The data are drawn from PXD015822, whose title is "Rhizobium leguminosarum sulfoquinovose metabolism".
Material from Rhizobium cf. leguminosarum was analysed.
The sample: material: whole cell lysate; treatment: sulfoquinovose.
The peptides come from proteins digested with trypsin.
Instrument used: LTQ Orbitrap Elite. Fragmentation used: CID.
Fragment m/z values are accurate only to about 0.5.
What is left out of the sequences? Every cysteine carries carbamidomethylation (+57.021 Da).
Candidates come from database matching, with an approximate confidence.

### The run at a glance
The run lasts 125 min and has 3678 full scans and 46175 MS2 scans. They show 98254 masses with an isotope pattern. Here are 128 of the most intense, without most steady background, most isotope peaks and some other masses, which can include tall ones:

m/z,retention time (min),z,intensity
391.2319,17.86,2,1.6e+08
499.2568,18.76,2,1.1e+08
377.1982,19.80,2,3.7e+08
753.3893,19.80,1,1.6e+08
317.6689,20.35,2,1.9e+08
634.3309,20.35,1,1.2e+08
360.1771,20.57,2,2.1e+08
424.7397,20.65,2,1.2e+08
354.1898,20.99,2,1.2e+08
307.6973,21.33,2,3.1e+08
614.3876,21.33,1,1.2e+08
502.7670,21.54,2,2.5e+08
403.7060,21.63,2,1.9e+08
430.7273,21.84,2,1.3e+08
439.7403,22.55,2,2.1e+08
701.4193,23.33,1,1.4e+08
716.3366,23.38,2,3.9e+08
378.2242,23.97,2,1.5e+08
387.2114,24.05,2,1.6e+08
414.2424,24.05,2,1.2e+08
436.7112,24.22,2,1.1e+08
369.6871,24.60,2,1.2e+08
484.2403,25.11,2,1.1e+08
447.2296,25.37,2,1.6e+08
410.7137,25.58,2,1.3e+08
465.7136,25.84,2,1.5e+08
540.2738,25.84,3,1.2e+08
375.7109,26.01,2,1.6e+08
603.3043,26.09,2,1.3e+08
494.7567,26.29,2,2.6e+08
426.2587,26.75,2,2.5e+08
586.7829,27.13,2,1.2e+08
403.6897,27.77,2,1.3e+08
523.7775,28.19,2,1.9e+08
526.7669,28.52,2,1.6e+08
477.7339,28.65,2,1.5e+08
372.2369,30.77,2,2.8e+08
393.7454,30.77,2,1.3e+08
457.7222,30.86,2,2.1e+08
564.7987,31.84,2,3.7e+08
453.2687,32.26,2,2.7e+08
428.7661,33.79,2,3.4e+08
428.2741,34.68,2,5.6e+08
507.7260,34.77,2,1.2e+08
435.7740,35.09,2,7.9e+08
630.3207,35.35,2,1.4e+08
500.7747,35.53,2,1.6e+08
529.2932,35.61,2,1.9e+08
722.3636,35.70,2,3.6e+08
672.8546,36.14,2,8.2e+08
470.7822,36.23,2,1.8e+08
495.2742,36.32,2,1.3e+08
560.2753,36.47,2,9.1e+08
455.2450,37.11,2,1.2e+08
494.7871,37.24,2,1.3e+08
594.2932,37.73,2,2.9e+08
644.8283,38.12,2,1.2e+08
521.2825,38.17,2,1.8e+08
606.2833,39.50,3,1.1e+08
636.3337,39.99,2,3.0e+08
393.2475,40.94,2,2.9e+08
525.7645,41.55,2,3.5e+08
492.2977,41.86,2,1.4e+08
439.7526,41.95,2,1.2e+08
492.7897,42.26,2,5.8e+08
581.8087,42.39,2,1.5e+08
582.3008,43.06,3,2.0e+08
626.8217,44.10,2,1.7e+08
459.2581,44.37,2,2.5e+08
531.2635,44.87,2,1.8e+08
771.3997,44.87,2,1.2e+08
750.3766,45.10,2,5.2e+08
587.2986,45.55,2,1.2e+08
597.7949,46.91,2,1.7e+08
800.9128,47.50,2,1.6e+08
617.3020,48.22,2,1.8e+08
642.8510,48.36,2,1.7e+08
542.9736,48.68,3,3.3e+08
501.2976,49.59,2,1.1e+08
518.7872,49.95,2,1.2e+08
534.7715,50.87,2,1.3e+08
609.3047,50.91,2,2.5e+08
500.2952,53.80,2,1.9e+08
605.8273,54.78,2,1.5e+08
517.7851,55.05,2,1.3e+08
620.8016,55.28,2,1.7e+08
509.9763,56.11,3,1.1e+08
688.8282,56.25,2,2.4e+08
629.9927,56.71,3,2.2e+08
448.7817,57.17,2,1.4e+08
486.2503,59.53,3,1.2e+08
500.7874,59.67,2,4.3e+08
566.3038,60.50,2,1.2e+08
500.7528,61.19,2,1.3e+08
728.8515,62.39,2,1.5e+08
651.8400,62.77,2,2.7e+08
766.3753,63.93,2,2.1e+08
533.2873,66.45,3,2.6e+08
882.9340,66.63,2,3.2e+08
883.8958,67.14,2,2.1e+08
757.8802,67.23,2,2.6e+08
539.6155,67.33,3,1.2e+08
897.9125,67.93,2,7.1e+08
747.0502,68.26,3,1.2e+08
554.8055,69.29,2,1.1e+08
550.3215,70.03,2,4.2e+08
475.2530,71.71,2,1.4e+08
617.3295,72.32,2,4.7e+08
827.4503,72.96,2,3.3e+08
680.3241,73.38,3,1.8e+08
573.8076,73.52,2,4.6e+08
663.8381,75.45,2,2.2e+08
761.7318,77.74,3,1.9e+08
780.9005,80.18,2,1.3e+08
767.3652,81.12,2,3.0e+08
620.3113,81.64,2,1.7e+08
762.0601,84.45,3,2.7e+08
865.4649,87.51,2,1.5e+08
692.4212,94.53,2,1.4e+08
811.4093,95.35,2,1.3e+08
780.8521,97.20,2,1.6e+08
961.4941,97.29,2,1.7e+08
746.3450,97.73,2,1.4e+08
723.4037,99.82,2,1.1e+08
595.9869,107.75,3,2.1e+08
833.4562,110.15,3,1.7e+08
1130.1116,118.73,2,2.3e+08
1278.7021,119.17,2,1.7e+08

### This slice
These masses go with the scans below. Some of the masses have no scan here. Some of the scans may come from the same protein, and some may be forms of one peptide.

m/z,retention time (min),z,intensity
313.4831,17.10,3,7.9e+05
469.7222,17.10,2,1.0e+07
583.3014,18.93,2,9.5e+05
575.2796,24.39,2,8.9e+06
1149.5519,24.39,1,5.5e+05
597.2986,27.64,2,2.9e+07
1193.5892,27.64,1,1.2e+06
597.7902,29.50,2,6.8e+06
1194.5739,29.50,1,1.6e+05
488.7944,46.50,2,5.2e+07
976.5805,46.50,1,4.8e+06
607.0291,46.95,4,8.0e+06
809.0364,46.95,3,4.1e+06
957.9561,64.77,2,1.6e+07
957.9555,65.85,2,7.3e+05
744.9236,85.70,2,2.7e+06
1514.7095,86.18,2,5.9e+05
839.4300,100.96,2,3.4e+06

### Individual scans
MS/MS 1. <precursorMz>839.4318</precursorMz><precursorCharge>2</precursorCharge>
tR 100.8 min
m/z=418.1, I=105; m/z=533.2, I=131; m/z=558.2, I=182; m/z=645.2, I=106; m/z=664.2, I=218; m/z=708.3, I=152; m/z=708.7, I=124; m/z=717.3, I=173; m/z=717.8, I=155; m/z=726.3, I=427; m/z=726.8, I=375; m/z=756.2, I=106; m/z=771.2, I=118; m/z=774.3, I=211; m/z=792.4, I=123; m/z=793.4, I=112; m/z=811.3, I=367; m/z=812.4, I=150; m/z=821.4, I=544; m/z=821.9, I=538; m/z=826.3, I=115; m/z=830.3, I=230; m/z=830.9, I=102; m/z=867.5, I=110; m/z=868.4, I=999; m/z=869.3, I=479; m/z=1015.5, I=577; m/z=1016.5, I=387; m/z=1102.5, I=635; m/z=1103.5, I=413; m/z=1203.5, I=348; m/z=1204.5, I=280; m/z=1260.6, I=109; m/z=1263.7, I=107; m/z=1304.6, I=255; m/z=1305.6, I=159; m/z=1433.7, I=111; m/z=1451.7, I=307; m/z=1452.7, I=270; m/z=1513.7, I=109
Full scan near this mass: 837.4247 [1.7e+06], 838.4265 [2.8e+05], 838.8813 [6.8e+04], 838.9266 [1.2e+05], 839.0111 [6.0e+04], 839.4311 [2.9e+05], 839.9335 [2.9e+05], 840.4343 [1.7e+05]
Interpreted peaks: 418.1 y4, 533.2 y5, 664.2 y6, 811.3 y7, 868.4 y8, 1015.5 y9, 1102.5 y10, 1203.5 y11, 1304.6 y12, 1451.7 y13, 726.3 y13²⁺, 867.5 b8, 1260.6 b11, 1433.7 y13-H2O, 717.3 y13-H2O²⁺, 558.2 b5-H2O, 645.2 b6-H2O, 792.4 b7-H2O, 1513.7 b14-H2O, 830.3 precursor-H2O²⁺, 812.4 y7 M+1, 869.3 y8 M+1, 1016.5 y9 M+1, 1103.5 y10 M+1, 1204.5 y11 M+1, 1305.6 y12 M+1, 1452.7 y13 M+1
Possible identities:
- LIFTTSFGFMDATVK, 99%
From: BMP family ABC transporter substrate-binding protein (HLI17_25365, A0A7Y2R8X7, Rhizobium laguerreae)

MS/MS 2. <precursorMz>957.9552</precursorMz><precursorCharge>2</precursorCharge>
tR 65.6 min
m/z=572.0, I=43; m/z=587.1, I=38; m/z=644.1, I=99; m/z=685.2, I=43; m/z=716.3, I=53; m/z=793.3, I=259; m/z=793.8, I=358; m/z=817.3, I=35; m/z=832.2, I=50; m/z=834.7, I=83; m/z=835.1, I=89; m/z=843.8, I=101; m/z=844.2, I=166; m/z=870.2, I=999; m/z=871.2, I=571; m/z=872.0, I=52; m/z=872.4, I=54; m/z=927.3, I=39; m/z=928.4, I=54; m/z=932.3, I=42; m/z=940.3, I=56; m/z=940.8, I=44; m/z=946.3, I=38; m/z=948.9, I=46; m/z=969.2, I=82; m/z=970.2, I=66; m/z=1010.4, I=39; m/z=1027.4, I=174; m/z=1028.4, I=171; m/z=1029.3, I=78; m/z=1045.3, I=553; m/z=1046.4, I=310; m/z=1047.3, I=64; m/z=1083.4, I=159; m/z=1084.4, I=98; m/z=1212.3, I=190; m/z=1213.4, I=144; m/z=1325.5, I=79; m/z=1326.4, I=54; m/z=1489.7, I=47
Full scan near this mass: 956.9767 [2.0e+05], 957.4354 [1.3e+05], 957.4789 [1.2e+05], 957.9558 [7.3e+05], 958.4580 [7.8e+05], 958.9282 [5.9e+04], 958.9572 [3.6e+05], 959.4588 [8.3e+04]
Interpreted peaks: 587.1 y5, 644.1 y6, 870.2 y8, 969.2 y9, 1083.4 y10, 1212.3 y11, 1325.5 y12, 793.8 y14²⁺, 844.2 y15²⁺, 832.2 b7, 946.3 b8, 1045.3 b9, 834.7 y15-H2O²⁺, 572.0 b5-H2O, 685.2 b6-H2O, 928.4 b8-H2O, 1027.4 b9-H2O, 948.9 precursor-H2O²⁺, 871.2 y8 M+1, 1046.4 b9 M+1, 1084.4 y10 M+1, 1213.4 y11 M+1, 1326.4 y12 M+1
Possible identities:
- IDTPYLENVPEGPDAER, 99%
From: BMP family ABC transporter substrate-binding protein (HLI17_25365, A0A7Y2R8X7, Rhizobium laguerreae)

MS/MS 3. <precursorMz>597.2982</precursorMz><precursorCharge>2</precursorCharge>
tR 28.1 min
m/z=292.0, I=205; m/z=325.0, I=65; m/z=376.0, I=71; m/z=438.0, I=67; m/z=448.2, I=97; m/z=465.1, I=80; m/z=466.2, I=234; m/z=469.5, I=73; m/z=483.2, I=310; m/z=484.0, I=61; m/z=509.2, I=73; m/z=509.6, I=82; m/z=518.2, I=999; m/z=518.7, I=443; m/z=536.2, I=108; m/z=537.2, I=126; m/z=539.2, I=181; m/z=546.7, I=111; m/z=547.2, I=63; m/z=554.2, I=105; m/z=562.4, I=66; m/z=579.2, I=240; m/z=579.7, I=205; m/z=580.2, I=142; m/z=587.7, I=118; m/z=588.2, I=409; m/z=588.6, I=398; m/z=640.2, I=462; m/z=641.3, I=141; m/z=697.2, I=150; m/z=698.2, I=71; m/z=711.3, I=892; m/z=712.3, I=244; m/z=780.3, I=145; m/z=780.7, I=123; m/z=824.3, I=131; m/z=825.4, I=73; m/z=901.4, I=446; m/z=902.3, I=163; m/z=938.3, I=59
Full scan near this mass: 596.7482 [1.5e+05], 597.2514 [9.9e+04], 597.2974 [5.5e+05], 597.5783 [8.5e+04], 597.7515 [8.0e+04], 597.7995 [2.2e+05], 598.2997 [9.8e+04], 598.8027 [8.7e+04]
Interpreted peaks: 376.0 y3, 539.2 y4, 640.2 y5, 711.3 y6, 824.3 y7, 938.3 y8, 518.2 y9²⁺, 546.7 y10²⁺, 483.2 b5, 554.2 b6, 509.2 y9-H2O²⁺, 465.1 b5-H2O, 466.2 b5-NH3, 536.2 b6-H2O, 537.2 b6-NH3, 588.2 precursor-H2O²⁺, 484.0 b5 M+1, 641.3 y5 M+1, 712.3 y6 M+1, 825.4 y7 M+1
Possible identities:
- TGPNLATYNSR, 99%
From: BMP family ABC transporter substrate-binding protein (HLI17_25365, A0A7Y2R8X7, Rhizobium laguerreae)

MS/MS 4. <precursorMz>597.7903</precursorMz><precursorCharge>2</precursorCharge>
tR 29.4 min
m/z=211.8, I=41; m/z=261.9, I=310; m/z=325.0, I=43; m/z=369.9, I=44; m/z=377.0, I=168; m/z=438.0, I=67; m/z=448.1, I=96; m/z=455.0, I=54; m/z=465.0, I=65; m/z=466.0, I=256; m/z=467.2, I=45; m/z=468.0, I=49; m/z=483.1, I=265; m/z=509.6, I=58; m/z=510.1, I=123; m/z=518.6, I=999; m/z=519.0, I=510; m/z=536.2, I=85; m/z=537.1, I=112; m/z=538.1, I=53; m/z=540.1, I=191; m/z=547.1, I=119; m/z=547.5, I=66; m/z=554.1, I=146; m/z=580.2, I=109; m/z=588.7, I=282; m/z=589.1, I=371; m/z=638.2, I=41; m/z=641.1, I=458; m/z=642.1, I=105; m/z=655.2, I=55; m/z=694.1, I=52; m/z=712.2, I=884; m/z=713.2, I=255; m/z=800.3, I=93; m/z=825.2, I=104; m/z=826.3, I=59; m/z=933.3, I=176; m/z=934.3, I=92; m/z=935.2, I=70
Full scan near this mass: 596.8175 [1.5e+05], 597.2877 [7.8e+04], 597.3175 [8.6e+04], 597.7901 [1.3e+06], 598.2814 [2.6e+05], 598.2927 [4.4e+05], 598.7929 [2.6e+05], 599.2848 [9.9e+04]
Against scan 3, this peptide measures about 0.98 Da heavier. The peaks in common include scan 3's b5, b6, y9²⁺ and y10²⁺.
Interpreted peaks: 261.9 y2, 377.0 y3, 540.1 y4, 641.1 y5, 712.2 y6, 825.2 y7, 518.6 y9²⁺, 547.1 y10²⁺, 369.9 b4, 483.1 b5, 554.1 b6, 655.2 b7, 933.3 b9, 694.1 y6-H2O, 509.6 y9-H2O²⁺, 465.0 b5-H2O, 466.0 b5-NH3, 536.2 b6-H2O, 537.1 b6-NH3, 638.2 b7-NH3, 800.3 b8-H2O, 455.0 a5, 589.1 precursor-H2O²⁺, 467.2 b5-NH3 M+1, 538.1 b6-NH3 M+1, 642.1 y5 M+1, 713.2 y6 M+1, 826.3 y7 M+1, 934.3 b9 M+1
Possible identities:
- TGPNLATYN(+0.98)SR, 99%
From: BMP family ABC transporter substrate-binding protein (HLI17_25365, A0A7Y2R8X7, Rhizobium laguerreae)

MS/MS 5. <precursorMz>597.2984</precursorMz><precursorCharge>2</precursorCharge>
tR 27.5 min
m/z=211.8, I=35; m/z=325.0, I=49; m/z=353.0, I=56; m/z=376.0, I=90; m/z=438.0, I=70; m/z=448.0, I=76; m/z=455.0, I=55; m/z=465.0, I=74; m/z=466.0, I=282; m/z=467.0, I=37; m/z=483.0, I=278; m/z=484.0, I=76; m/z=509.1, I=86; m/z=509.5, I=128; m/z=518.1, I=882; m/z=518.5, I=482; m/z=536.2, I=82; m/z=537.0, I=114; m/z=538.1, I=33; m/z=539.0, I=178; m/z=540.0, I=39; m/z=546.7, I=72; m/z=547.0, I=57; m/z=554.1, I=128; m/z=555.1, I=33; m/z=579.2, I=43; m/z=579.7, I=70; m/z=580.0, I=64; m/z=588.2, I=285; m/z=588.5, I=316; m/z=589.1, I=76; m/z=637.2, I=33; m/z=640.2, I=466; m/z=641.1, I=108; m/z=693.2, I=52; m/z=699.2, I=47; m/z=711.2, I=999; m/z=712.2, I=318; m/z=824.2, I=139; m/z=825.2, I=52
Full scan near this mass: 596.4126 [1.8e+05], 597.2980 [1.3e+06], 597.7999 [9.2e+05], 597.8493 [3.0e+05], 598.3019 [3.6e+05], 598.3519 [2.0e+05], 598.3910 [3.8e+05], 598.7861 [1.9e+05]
Same precursor as scan 3. The peaks in common include scan 3's b6, y3, y4, y5, y6, y7, y9²⁺ and y10²⁺.
Interpreted peaks: 376.0 y3, 539.0 y4, 640.2 y5, 711.2 y6, 824.2 y7, 518.1 y9²⁺, 546.7 y10²⁺, 483.0 b5, 554.1 b6, 693.2 y6-H2O, 509.1 y9-H2O²⁺, 353.0 b4-NH3, 465.0 b5-H2O, 466.0 b5-NH3, 536.2 b6-H2O, 537.0 b6-NH3, 637.2 b7-H2O, 455.0 a5, 588.5 precursor-H2O²⁺, 467.0 b5-NH3 M+1, 484.0 b5 M+1, 538.1 b6-NH3 M+1, 540.0 y4 M+1, 555.1 b6 M+1, 641.1 y5 M+1, 712.2 y6 M+1, 825.2 y7 M+1
Possible identities:
- TGPNLATYNSR, 99%
From: BMP family ABC transporter substrate-binding protein (HLI17_25365, A0A7Y2R8X7, Rhizobium laguerreae)

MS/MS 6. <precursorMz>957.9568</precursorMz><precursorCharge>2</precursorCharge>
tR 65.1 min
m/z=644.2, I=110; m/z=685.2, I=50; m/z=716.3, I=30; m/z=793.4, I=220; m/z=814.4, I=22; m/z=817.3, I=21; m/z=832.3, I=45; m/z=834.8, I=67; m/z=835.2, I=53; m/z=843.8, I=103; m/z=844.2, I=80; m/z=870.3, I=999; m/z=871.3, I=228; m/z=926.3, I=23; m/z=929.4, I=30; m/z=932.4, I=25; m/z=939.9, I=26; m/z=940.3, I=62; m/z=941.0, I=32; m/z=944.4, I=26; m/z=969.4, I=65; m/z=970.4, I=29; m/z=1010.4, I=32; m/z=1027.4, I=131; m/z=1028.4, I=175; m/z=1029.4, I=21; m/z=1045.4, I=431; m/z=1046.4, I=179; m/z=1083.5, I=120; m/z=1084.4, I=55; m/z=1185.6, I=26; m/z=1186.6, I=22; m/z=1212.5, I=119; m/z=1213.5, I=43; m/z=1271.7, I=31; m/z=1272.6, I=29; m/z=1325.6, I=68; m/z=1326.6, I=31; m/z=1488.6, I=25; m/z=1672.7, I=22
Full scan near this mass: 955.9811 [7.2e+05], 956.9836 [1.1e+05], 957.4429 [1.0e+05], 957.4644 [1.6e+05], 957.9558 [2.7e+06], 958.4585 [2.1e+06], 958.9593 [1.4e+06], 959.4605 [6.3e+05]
Same precursor as scan 2. Shared peaks include that scan's y6, y8, y9, y10, y11, y12, y14²⁺ and y15²⁺.
Interpreted peaks: 644.2 y6, 870.3 y8, 969.4 y9, 1083.5 y10, 1212.5 y11, 1325.6 y12, 1488.6 y13, 793.4 y14²⁺, 843.8 y15²⁺, 832.3 b7, 1045.4 b9, 1271.7 b11, 834.8 y15-H2O²⁺, 685.2 b6-H2O, 814.4 b7-H2O, 929.4 b8-NH3, 1027.4 b9-H2O, 1028.4 b9-NH3, 871.3 y8 M+1, 970.4 y9 M+1, 1029.4 b9-NH3 M+1, 1046.4 b9 M+1, 1084.4 y10 M+1, 1213.5 y11 M+1, 1272.6 b11 M+1, 1326.6 y12 M+1
Possible identities:
- IDTPYLENVPEGPDAER, 99%
From: BMP family ABC transporter substrate-binding protein (HLI17_25365, A0A7Y2R8X7, Rhizobium laguerreae)

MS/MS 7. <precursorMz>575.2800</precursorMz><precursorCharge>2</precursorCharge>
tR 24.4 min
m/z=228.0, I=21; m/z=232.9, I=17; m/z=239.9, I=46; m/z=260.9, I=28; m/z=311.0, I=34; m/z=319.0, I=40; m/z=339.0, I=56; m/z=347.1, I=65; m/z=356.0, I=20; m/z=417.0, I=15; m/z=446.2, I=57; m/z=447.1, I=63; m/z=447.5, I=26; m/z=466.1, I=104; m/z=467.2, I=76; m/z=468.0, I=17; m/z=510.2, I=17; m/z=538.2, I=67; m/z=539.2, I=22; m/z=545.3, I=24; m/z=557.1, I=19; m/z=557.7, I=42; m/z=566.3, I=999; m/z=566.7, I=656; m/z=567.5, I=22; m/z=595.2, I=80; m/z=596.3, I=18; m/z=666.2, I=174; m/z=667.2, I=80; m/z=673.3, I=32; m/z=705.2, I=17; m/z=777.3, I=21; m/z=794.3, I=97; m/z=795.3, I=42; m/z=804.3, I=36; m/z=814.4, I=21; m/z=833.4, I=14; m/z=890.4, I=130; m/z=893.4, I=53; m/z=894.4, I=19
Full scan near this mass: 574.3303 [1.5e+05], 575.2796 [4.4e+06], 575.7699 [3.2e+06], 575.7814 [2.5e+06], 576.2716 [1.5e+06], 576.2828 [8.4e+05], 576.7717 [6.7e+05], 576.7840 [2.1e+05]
Interpreted peaks: 319.0 y3, 595.2 y5, 666.2 y6, 794.3 y7, 893.4 y8, 447.1 y8²⁺, 777.3 y7-NH3, 239.9 b2-NH3, 339.0 b3-NH3, 538.2 b5-NH3, 814.4 b7-NH3, 466.1 y4 or b4-H2O, 566.3 precursor-H2O²⁺, 539.2 b5-NH3 M+1, 596.3 y5 M+1, 795.3 y7 M+1, 894.4 y8 M+1
Possible identities:
- QQVQAEFGDK, 99%
From: BMP family ABC transporter substrate-binding protein (HLI17_25365, A0A7Y2R8X7, Rhizobium laguerreae)

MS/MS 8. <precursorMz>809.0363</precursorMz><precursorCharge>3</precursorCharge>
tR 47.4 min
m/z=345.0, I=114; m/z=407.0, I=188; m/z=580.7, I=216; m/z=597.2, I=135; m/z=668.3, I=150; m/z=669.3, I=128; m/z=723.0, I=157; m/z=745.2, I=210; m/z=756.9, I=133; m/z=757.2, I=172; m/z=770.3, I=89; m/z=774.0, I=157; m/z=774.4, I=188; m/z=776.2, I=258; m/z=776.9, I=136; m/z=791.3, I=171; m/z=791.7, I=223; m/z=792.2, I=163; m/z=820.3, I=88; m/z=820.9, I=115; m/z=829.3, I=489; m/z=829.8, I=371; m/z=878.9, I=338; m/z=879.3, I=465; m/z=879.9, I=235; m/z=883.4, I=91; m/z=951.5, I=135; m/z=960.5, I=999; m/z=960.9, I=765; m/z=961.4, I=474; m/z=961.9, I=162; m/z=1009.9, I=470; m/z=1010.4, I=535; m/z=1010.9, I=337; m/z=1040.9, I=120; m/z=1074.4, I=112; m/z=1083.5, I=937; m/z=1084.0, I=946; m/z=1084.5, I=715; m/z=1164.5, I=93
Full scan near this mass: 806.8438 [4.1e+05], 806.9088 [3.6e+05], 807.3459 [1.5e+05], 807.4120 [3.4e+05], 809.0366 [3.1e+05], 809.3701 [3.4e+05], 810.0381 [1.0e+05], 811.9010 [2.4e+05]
Interpreted peaks: 345.0 y3, 597.2 y5, 668.3 y6, 883.4 y8, 580.7 y11²⁺, 757.2 y14²⁺, 829.3 y16²⁺, 878.9 y17²⁺, 960.5 y18²⁺, 1010.4 y19²⁺, 1084.0 y20²⁺, 723.0 y20³⁺, 776.2 y21³⁺, 407.0 b3, 1040.9 b19²⁺, 820.3 y16-H2O²⁺, 951.5 y18-H2O²⁺
Possible identities:
- VCFVYVGSHTDGGYSQAHDLGR, 99%
From: BMP family ABC transporter substrate-binding protein (HLI17_25365, A0A7Y2R8X7, Rhizobium laguerreae)

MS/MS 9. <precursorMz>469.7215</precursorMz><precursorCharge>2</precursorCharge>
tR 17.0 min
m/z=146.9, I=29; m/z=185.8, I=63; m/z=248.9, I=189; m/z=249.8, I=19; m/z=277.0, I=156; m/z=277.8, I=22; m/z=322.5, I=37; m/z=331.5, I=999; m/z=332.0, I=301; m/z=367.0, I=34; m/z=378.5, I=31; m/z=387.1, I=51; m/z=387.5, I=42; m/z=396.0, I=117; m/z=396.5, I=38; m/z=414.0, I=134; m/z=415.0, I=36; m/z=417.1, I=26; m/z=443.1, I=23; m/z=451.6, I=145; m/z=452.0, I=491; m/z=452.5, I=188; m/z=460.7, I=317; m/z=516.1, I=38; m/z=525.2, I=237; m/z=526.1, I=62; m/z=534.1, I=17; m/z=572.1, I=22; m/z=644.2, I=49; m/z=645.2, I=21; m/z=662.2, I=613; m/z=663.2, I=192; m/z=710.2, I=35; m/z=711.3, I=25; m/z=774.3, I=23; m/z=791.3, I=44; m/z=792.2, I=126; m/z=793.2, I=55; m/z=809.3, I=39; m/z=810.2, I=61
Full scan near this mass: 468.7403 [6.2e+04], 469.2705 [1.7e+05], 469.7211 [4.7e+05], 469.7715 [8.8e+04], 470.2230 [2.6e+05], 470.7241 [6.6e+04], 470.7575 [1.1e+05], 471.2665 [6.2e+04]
Interpreted peaks: 367.0 y3, 525.2 y5, 662.2 y6, 331.5 y6²⁺, 791.3 y7, 277.0 b2, 414.0 b3, 572.1 b5, 792.2 b7, 644.2 y6-H2O, 396.0 b3-H2O, 248.9 a2, 443.1 a4, 460.7 precursor-H2O²⁺, 415.0 b3 M+1, 526.1 y5 M+1, 663.2 y6 M+1, 793.2 b7 M+1
Possible identities:
- FEHGTGYK, 99%
From: BMP family ABC transporter substrate-binding protein (HLI17_25365, A0A7Y2R8X7, Rhizobium laguerreae)

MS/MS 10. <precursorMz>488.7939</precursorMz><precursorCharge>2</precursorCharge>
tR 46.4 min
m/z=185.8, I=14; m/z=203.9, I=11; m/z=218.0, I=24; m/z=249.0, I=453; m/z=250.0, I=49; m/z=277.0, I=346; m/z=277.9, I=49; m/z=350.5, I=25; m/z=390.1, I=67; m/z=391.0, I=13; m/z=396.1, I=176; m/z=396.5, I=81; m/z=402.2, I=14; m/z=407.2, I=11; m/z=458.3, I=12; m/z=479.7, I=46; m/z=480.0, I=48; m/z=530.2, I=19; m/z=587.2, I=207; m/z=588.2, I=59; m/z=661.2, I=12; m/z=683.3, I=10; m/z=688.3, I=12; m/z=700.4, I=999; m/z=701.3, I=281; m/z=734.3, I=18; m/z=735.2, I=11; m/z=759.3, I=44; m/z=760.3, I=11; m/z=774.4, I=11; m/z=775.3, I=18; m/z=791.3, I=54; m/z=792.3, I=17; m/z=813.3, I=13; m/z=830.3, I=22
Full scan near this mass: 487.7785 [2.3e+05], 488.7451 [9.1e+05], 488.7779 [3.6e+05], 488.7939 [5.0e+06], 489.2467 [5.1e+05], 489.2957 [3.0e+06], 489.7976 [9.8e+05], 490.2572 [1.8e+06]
Interpreted peaks: 218.0 y2, 587.2 y6, 700.4 y7, 350.5 y7²⁺, 277.0 b2, 390.1 b3, 688.3 b6, 759.3 b7, 830.3 b8, 249.0 a2, 479.7 precursor-H2O²⁺, 391.0 b3 M+1, 588.2 y6 M+1, 701.3 y7 M+1, 760.3 b7 M+1
Possible identities:
- YILGQIAAK, 99%
From: BMP family ABC transporter substrate-binding protein (HLI17_25365, A0A7Y2R8X7, Rhizobium laguerreae)

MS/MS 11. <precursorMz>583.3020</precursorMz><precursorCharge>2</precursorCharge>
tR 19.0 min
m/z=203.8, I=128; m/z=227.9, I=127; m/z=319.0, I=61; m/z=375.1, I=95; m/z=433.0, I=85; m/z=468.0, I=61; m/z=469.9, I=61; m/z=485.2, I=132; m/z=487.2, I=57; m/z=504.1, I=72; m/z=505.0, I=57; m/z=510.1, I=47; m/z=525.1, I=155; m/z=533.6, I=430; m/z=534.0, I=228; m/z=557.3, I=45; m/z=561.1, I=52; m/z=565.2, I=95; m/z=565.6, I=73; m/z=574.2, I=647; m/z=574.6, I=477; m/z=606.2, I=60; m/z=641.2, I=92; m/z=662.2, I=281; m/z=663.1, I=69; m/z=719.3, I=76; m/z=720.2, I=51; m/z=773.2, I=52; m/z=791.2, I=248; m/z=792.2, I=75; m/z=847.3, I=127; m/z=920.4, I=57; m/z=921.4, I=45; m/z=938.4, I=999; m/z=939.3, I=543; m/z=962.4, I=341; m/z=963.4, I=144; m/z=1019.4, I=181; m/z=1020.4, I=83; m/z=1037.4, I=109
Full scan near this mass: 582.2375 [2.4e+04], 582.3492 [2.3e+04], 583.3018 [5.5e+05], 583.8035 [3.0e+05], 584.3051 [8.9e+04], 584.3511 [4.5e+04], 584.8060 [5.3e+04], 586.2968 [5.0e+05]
Against scan 9, the neutral mass is about 227.16 Da heavier. Shared peaks include that scan's y5, y6 and y7. Shifted by that mass: that scan's b2 to 504.1 (b4 here), b3 to 641.2 (b5 here), b7 to 1019.4 (b9 here).
Interpreted peaks: 468.0 y4, 525.1 y5, 662.2 y6, 791.2 y7, 938.4 y8, 533.6 y9²⁺, 227.9 b2, 375.1 b3, 504.1 b4, 641.2 b5, 1019.4 b9, 510.1 b9²⁺, 773.2 y7-H2O, 920.4 y8-H2O, 487.2 b4-NH3, 574.2 precursor-H2O²⁺, 663.1 y6 M+1, 792.2 y7 M+1, 939.3 y8 M+1, 1020.4 b9 M+1
Possible identities:
- VKFEHGTGYK, 99%
From: BMP family ABC transporter substrate-binding protein (HLI17_25365, A0A7Y2R8X7, Rhizobium laguerreae)

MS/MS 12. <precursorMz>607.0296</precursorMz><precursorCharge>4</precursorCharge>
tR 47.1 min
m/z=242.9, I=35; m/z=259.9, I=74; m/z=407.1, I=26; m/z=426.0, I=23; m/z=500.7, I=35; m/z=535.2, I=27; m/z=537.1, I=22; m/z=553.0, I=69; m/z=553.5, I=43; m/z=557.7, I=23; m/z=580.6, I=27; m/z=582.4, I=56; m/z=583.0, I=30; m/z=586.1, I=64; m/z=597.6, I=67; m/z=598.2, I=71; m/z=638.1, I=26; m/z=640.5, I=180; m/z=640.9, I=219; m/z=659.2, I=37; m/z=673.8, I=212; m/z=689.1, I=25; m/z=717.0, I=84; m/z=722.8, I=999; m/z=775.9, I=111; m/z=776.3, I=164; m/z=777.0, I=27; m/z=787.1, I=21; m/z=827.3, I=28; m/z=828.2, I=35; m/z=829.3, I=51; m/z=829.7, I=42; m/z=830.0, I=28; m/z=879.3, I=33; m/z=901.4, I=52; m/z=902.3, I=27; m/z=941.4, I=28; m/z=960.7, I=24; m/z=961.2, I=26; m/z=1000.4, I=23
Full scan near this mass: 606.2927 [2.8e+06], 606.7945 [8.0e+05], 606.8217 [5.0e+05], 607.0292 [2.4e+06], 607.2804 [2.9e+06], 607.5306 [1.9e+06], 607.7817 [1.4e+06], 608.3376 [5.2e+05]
The same neutral mass as scan 8, in a different charge state and at about the same time. The peaks in common include scan 8's b3, y18²⁺, y20³⁺ and y21³⁺.
Interpreted peaks: 960.7 y18²⁺, 640.9 y18³⁺, 673.8 y19³⁺, 722.8 y20³⁺, 776.3 y21³⁺, 407.1 b3, 717.0 y20-H2O³⁺ or y20-NH3³⁺
Possible identities:
- VCFVYVGSHTDGGYSQAHDLGR, 99%
From: BMP family ABC transporter substrate-binding protein (HLI17_25365, A0A7Y2R8X7, Rhizobium laguerreae)

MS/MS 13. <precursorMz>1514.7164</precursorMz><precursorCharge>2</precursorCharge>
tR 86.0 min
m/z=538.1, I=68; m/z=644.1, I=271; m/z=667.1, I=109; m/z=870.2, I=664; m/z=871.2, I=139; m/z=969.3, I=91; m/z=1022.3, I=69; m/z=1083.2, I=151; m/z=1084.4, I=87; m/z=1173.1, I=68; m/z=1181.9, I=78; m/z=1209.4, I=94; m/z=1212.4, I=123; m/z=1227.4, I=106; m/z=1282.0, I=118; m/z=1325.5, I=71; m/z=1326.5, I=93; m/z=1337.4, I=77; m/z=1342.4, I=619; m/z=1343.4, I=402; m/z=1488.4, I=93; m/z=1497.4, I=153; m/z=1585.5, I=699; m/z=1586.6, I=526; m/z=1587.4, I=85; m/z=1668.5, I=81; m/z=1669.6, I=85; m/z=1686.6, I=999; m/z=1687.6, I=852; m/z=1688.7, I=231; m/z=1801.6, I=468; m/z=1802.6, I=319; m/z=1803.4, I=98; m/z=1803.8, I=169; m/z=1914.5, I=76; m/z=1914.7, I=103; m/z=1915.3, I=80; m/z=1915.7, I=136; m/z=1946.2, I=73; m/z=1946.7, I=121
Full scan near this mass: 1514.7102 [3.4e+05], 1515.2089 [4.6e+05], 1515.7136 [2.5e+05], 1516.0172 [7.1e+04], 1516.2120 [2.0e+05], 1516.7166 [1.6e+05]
Against scan 6, this peptide measures about 1113.52 Da heavier. The peaks in common include scan 6's y6, y8, y9, y10, y11 and y13.
Interpreted peaks: 644.1 y6, 870.2 y8, 969.3 y9, 1083.2 y10, 1212.4 y11, 1488.4 y13, 1585.5 y14, 1686.6 y15, 1801.6 y16, 1914.7 y17, 1022.3 y18²⁺, 1181.9 y21²⁺, 1282.0 y23²⁺, 538.1 b5, 667.1 b6, 871.2 b8, 1227.4 b11, 1342.4 b12, 1668.5 y15-H2O, 1209.4 b11-H2O, 1084.4 y10 M+1, 1343.4 b12 M+1, 1586.6 y14 M+1, 1687.6 y15 M+1, 1802.6 y16 M+1
Possible identities:
- (-17.03)-QQVQAEFGDKIDTPYLENVPEGPDAER, 99%
From: BMP family ABC transporter substrate-binding protein (HLI17_25365, A0A7Y2R8X7, Rhizobium laguerreae)

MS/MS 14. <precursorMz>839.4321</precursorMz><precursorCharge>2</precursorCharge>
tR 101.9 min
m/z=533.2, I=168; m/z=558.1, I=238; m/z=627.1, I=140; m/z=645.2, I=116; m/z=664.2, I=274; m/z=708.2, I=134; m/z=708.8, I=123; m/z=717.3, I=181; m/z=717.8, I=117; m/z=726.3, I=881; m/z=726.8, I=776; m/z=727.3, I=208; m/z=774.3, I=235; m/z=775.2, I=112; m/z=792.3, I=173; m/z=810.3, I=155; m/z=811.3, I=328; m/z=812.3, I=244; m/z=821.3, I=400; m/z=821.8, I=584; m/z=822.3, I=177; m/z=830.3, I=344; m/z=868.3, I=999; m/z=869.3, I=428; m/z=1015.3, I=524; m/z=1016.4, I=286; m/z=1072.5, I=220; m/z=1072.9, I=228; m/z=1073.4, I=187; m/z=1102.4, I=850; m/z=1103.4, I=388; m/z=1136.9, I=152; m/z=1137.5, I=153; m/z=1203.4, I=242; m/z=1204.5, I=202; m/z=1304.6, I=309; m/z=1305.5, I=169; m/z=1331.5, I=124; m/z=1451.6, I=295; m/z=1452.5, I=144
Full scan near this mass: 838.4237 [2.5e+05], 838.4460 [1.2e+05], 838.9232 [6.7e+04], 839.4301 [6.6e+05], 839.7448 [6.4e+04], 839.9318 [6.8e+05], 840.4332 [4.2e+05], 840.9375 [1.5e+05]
The same precursor as scan 1. Recurring here: scan 1's y7, y8, y9, y10, y11, y12, y13 and y13²⁺.
Interpreted peaks: 533.2 y5, 664.2 y6, 811.3 y7, 868.3 y8, 1015.3 y9, 1102.4 y10, 1203.4 y11, 1304.6 y12, 1451.6 y13, 726.3 y13²⁺, 810.3 b7, 1331.5 b12, 558.1 b5-H2O, 645.2 b6-H2O, 792.3 b7-H2O, 830.3 precursor-H2O²⁺, 869.3 y8 M+1, 1016.4 y9 M+1, 1103.4 y10 M+1, 1204.5 y11 M+1, 1305.5 y12 M+1, 1452.5 y13 M+1
Possible identities:
- LIFTTSFGFMDATVK, 99%
From: BMP family ABC transporter substrate-binding protein (HLI17_25365, A0A7Y2R8X7, Rhizobium laguerreae)

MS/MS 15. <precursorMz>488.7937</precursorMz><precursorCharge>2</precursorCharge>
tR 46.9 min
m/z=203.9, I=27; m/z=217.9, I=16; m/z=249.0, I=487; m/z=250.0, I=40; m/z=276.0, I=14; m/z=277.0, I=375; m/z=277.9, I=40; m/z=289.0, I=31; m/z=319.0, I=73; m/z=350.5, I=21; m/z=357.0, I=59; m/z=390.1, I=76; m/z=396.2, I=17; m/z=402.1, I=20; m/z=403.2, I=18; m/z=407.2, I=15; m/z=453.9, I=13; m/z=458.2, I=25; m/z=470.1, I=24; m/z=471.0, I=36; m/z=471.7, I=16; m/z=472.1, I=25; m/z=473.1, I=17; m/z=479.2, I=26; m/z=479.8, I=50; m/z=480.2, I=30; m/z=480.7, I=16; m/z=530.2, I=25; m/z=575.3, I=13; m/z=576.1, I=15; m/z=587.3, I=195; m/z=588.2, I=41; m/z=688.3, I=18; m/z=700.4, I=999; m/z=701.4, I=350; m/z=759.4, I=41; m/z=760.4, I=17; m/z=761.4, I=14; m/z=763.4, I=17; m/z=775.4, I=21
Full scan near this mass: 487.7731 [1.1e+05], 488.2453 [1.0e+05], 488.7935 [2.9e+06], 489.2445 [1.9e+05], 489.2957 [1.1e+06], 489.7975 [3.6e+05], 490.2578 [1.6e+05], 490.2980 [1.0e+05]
Same precursor as scan 10. Recurring here: scan 10's b2, b3, b7, y6 and y7.
Interpreted peaks: 289.0 y3, 530.2 y5, 587.3 y6, 700.4 y7, 277.0 b2, 390.1 b3, 759.4 b7, 249.0 a2, 479.8 precursor-H2O²⁺, 588.2 y6 M+1, 701.4 y7 M+1, 760.4 b7 M+1
Possible identities:
- YILGQIAAK, 99%
From: BMP family ABC transporter substrate-binding protein (HLI17_25365, A0A7Y2R8X7, Rhizobium laguerreae)

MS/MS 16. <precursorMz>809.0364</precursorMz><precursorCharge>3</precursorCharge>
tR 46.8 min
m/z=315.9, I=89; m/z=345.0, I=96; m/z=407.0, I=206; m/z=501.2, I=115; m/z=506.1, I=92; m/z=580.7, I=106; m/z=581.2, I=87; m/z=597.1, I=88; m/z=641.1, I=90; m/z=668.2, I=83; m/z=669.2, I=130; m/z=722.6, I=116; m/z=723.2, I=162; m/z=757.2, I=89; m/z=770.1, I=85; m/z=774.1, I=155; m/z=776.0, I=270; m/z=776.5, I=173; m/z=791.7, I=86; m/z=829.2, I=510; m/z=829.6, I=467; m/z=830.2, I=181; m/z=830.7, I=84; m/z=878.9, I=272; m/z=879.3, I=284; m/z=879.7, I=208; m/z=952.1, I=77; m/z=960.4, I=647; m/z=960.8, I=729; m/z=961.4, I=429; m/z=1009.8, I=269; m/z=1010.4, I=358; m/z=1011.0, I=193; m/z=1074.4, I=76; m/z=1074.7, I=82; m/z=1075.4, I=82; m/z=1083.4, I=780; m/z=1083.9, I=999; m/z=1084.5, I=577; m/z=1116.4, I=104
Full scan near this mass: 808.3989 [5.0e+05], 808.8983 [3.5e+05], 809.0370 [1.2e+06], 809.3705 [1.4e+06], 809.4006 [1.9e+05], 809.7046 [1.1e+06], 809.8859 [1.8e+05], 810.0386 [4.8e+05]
Same precursor as scan 8. Recurring here: scan 8's y6, y11²⁺, y14²⁺, y16²⁺, y17²⁺, y18²⁺, y19²⁺ and y20²⁺.
Interpreted peaks: 345.0 y3, 597.1 y5, 668.2 y6, 581.2 y11²⁺, 757.2 y14²⁺, 829.2 y16²⁺, 878.9 y17²⁺, 960.8 y18²⁺, 1010.4 y19²⁺, 1083.9 y20²⁺, 407.0 b3, 506.1 b4, 669.2 b5, 1074.7 y20-H2O²⁺
Possible identities:
- VCFVYVGSHTDGGYSQAHDLGR, 90%
From: BMP family ABC transporter substrate-binding protein (HLI17_25365, A0A7Y2R8X7, Rhizobium laguerreae)

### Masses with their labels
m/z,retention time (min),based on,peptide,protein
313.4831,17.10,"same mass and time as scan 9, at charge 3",FEHGTGYK,BMP family ABC transporter substrate-binding protein (A0A7Y2R8X7)
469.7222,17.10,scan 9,FEHGTGYK,BMP family ABC transporter substrate-binding protein (A0A7Y2R8X7)
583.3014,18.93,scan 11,VKFEHGTGYK,BMP family ABC transporter substrate-binding protein (A0A7Y2R8X7)
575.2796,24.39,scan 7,QQVQAEFGDK,BMP family ABC transporter substrate-binding protein (A0A7Y2R8X7)
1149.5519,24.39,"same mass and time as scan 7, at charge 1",QQVQAEFGDK,BMP family ABC transporter substrate-binding protein (A0A7Y2R8X7)
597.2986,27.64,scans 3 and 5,TGPNLATYNSR,BMP family ABC transporter substrate-binding protein (A0A7Y2R8X7)
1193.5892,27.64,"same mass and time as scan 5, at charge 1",TGPNLATYNSR,BMP family ABC transporter substrate-binding protein (A0A7Y2R8X7)
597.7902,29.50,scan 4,TGPNLATYN(+0.98)SR,BMP family ABC transporter substrate-binding protein (A0A7Y2R8X7)
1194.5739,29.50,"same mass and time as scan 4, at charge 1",TGPNLATYN(+0.98)SR,BMP family ABC transporter substrate-binding protein (A0A7Y2R8X7)
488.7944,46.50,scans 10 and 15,YILGQIAAK,BMP family ABC transporter substrate-binding protein (A0A7Y2R8X7)
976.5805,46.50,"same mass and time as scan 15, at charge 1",YILGQIAAK,BMP family ABC transporter substrate-binding protein (A0A7Y2R8X7)
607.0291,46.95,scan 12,VCFVYVGSHTDGGYSQAHDLGR,BMP family ABC transporter substrate-binding protein (A0A7Y2R8X7)
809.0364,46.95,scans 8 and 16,VCFVYVGSHTDGGYSQAHDLGR,BMP family ABC transporter substrate-binding protein (A0A7Y2R8X7)
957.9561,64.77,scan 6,IDTPYLENVPEGPDAER,BMP family ABC transporter substrate-binding protein (A0A7Y2R8X7)
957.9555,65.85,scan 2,IDTPYLENVPEGPDAER,BMP family ABC transporter substrate-binding protein (A0A7Y2R8X7)
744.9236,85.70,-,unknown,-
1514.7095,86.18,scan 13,(-17.03)-QQVQAEFGDKIDTPYLENVPEGPDAER,BMP family ABC transporter substrate-binding protein (A0A7Y2R8X7)
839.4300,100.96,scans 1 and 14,LIFTTSFGFMDATVK,BMP family ABC transporter substrate-binding protein (A0A7Y2R8X7)

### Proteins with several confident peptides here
- Scans 1, 2, 3, 4, 5, 6, 7, 8, 9, 10, 11, 12, 13, 14, 15 and 16: 9 peptides of BMP family ABC transporter substrate-binding protein (HLI17_25365, A0A7Y2R8X7, Rhizobium laguerreae). These scans cover residues 30-78, 90-104, 112-132 and 138-146 of its 358 residues.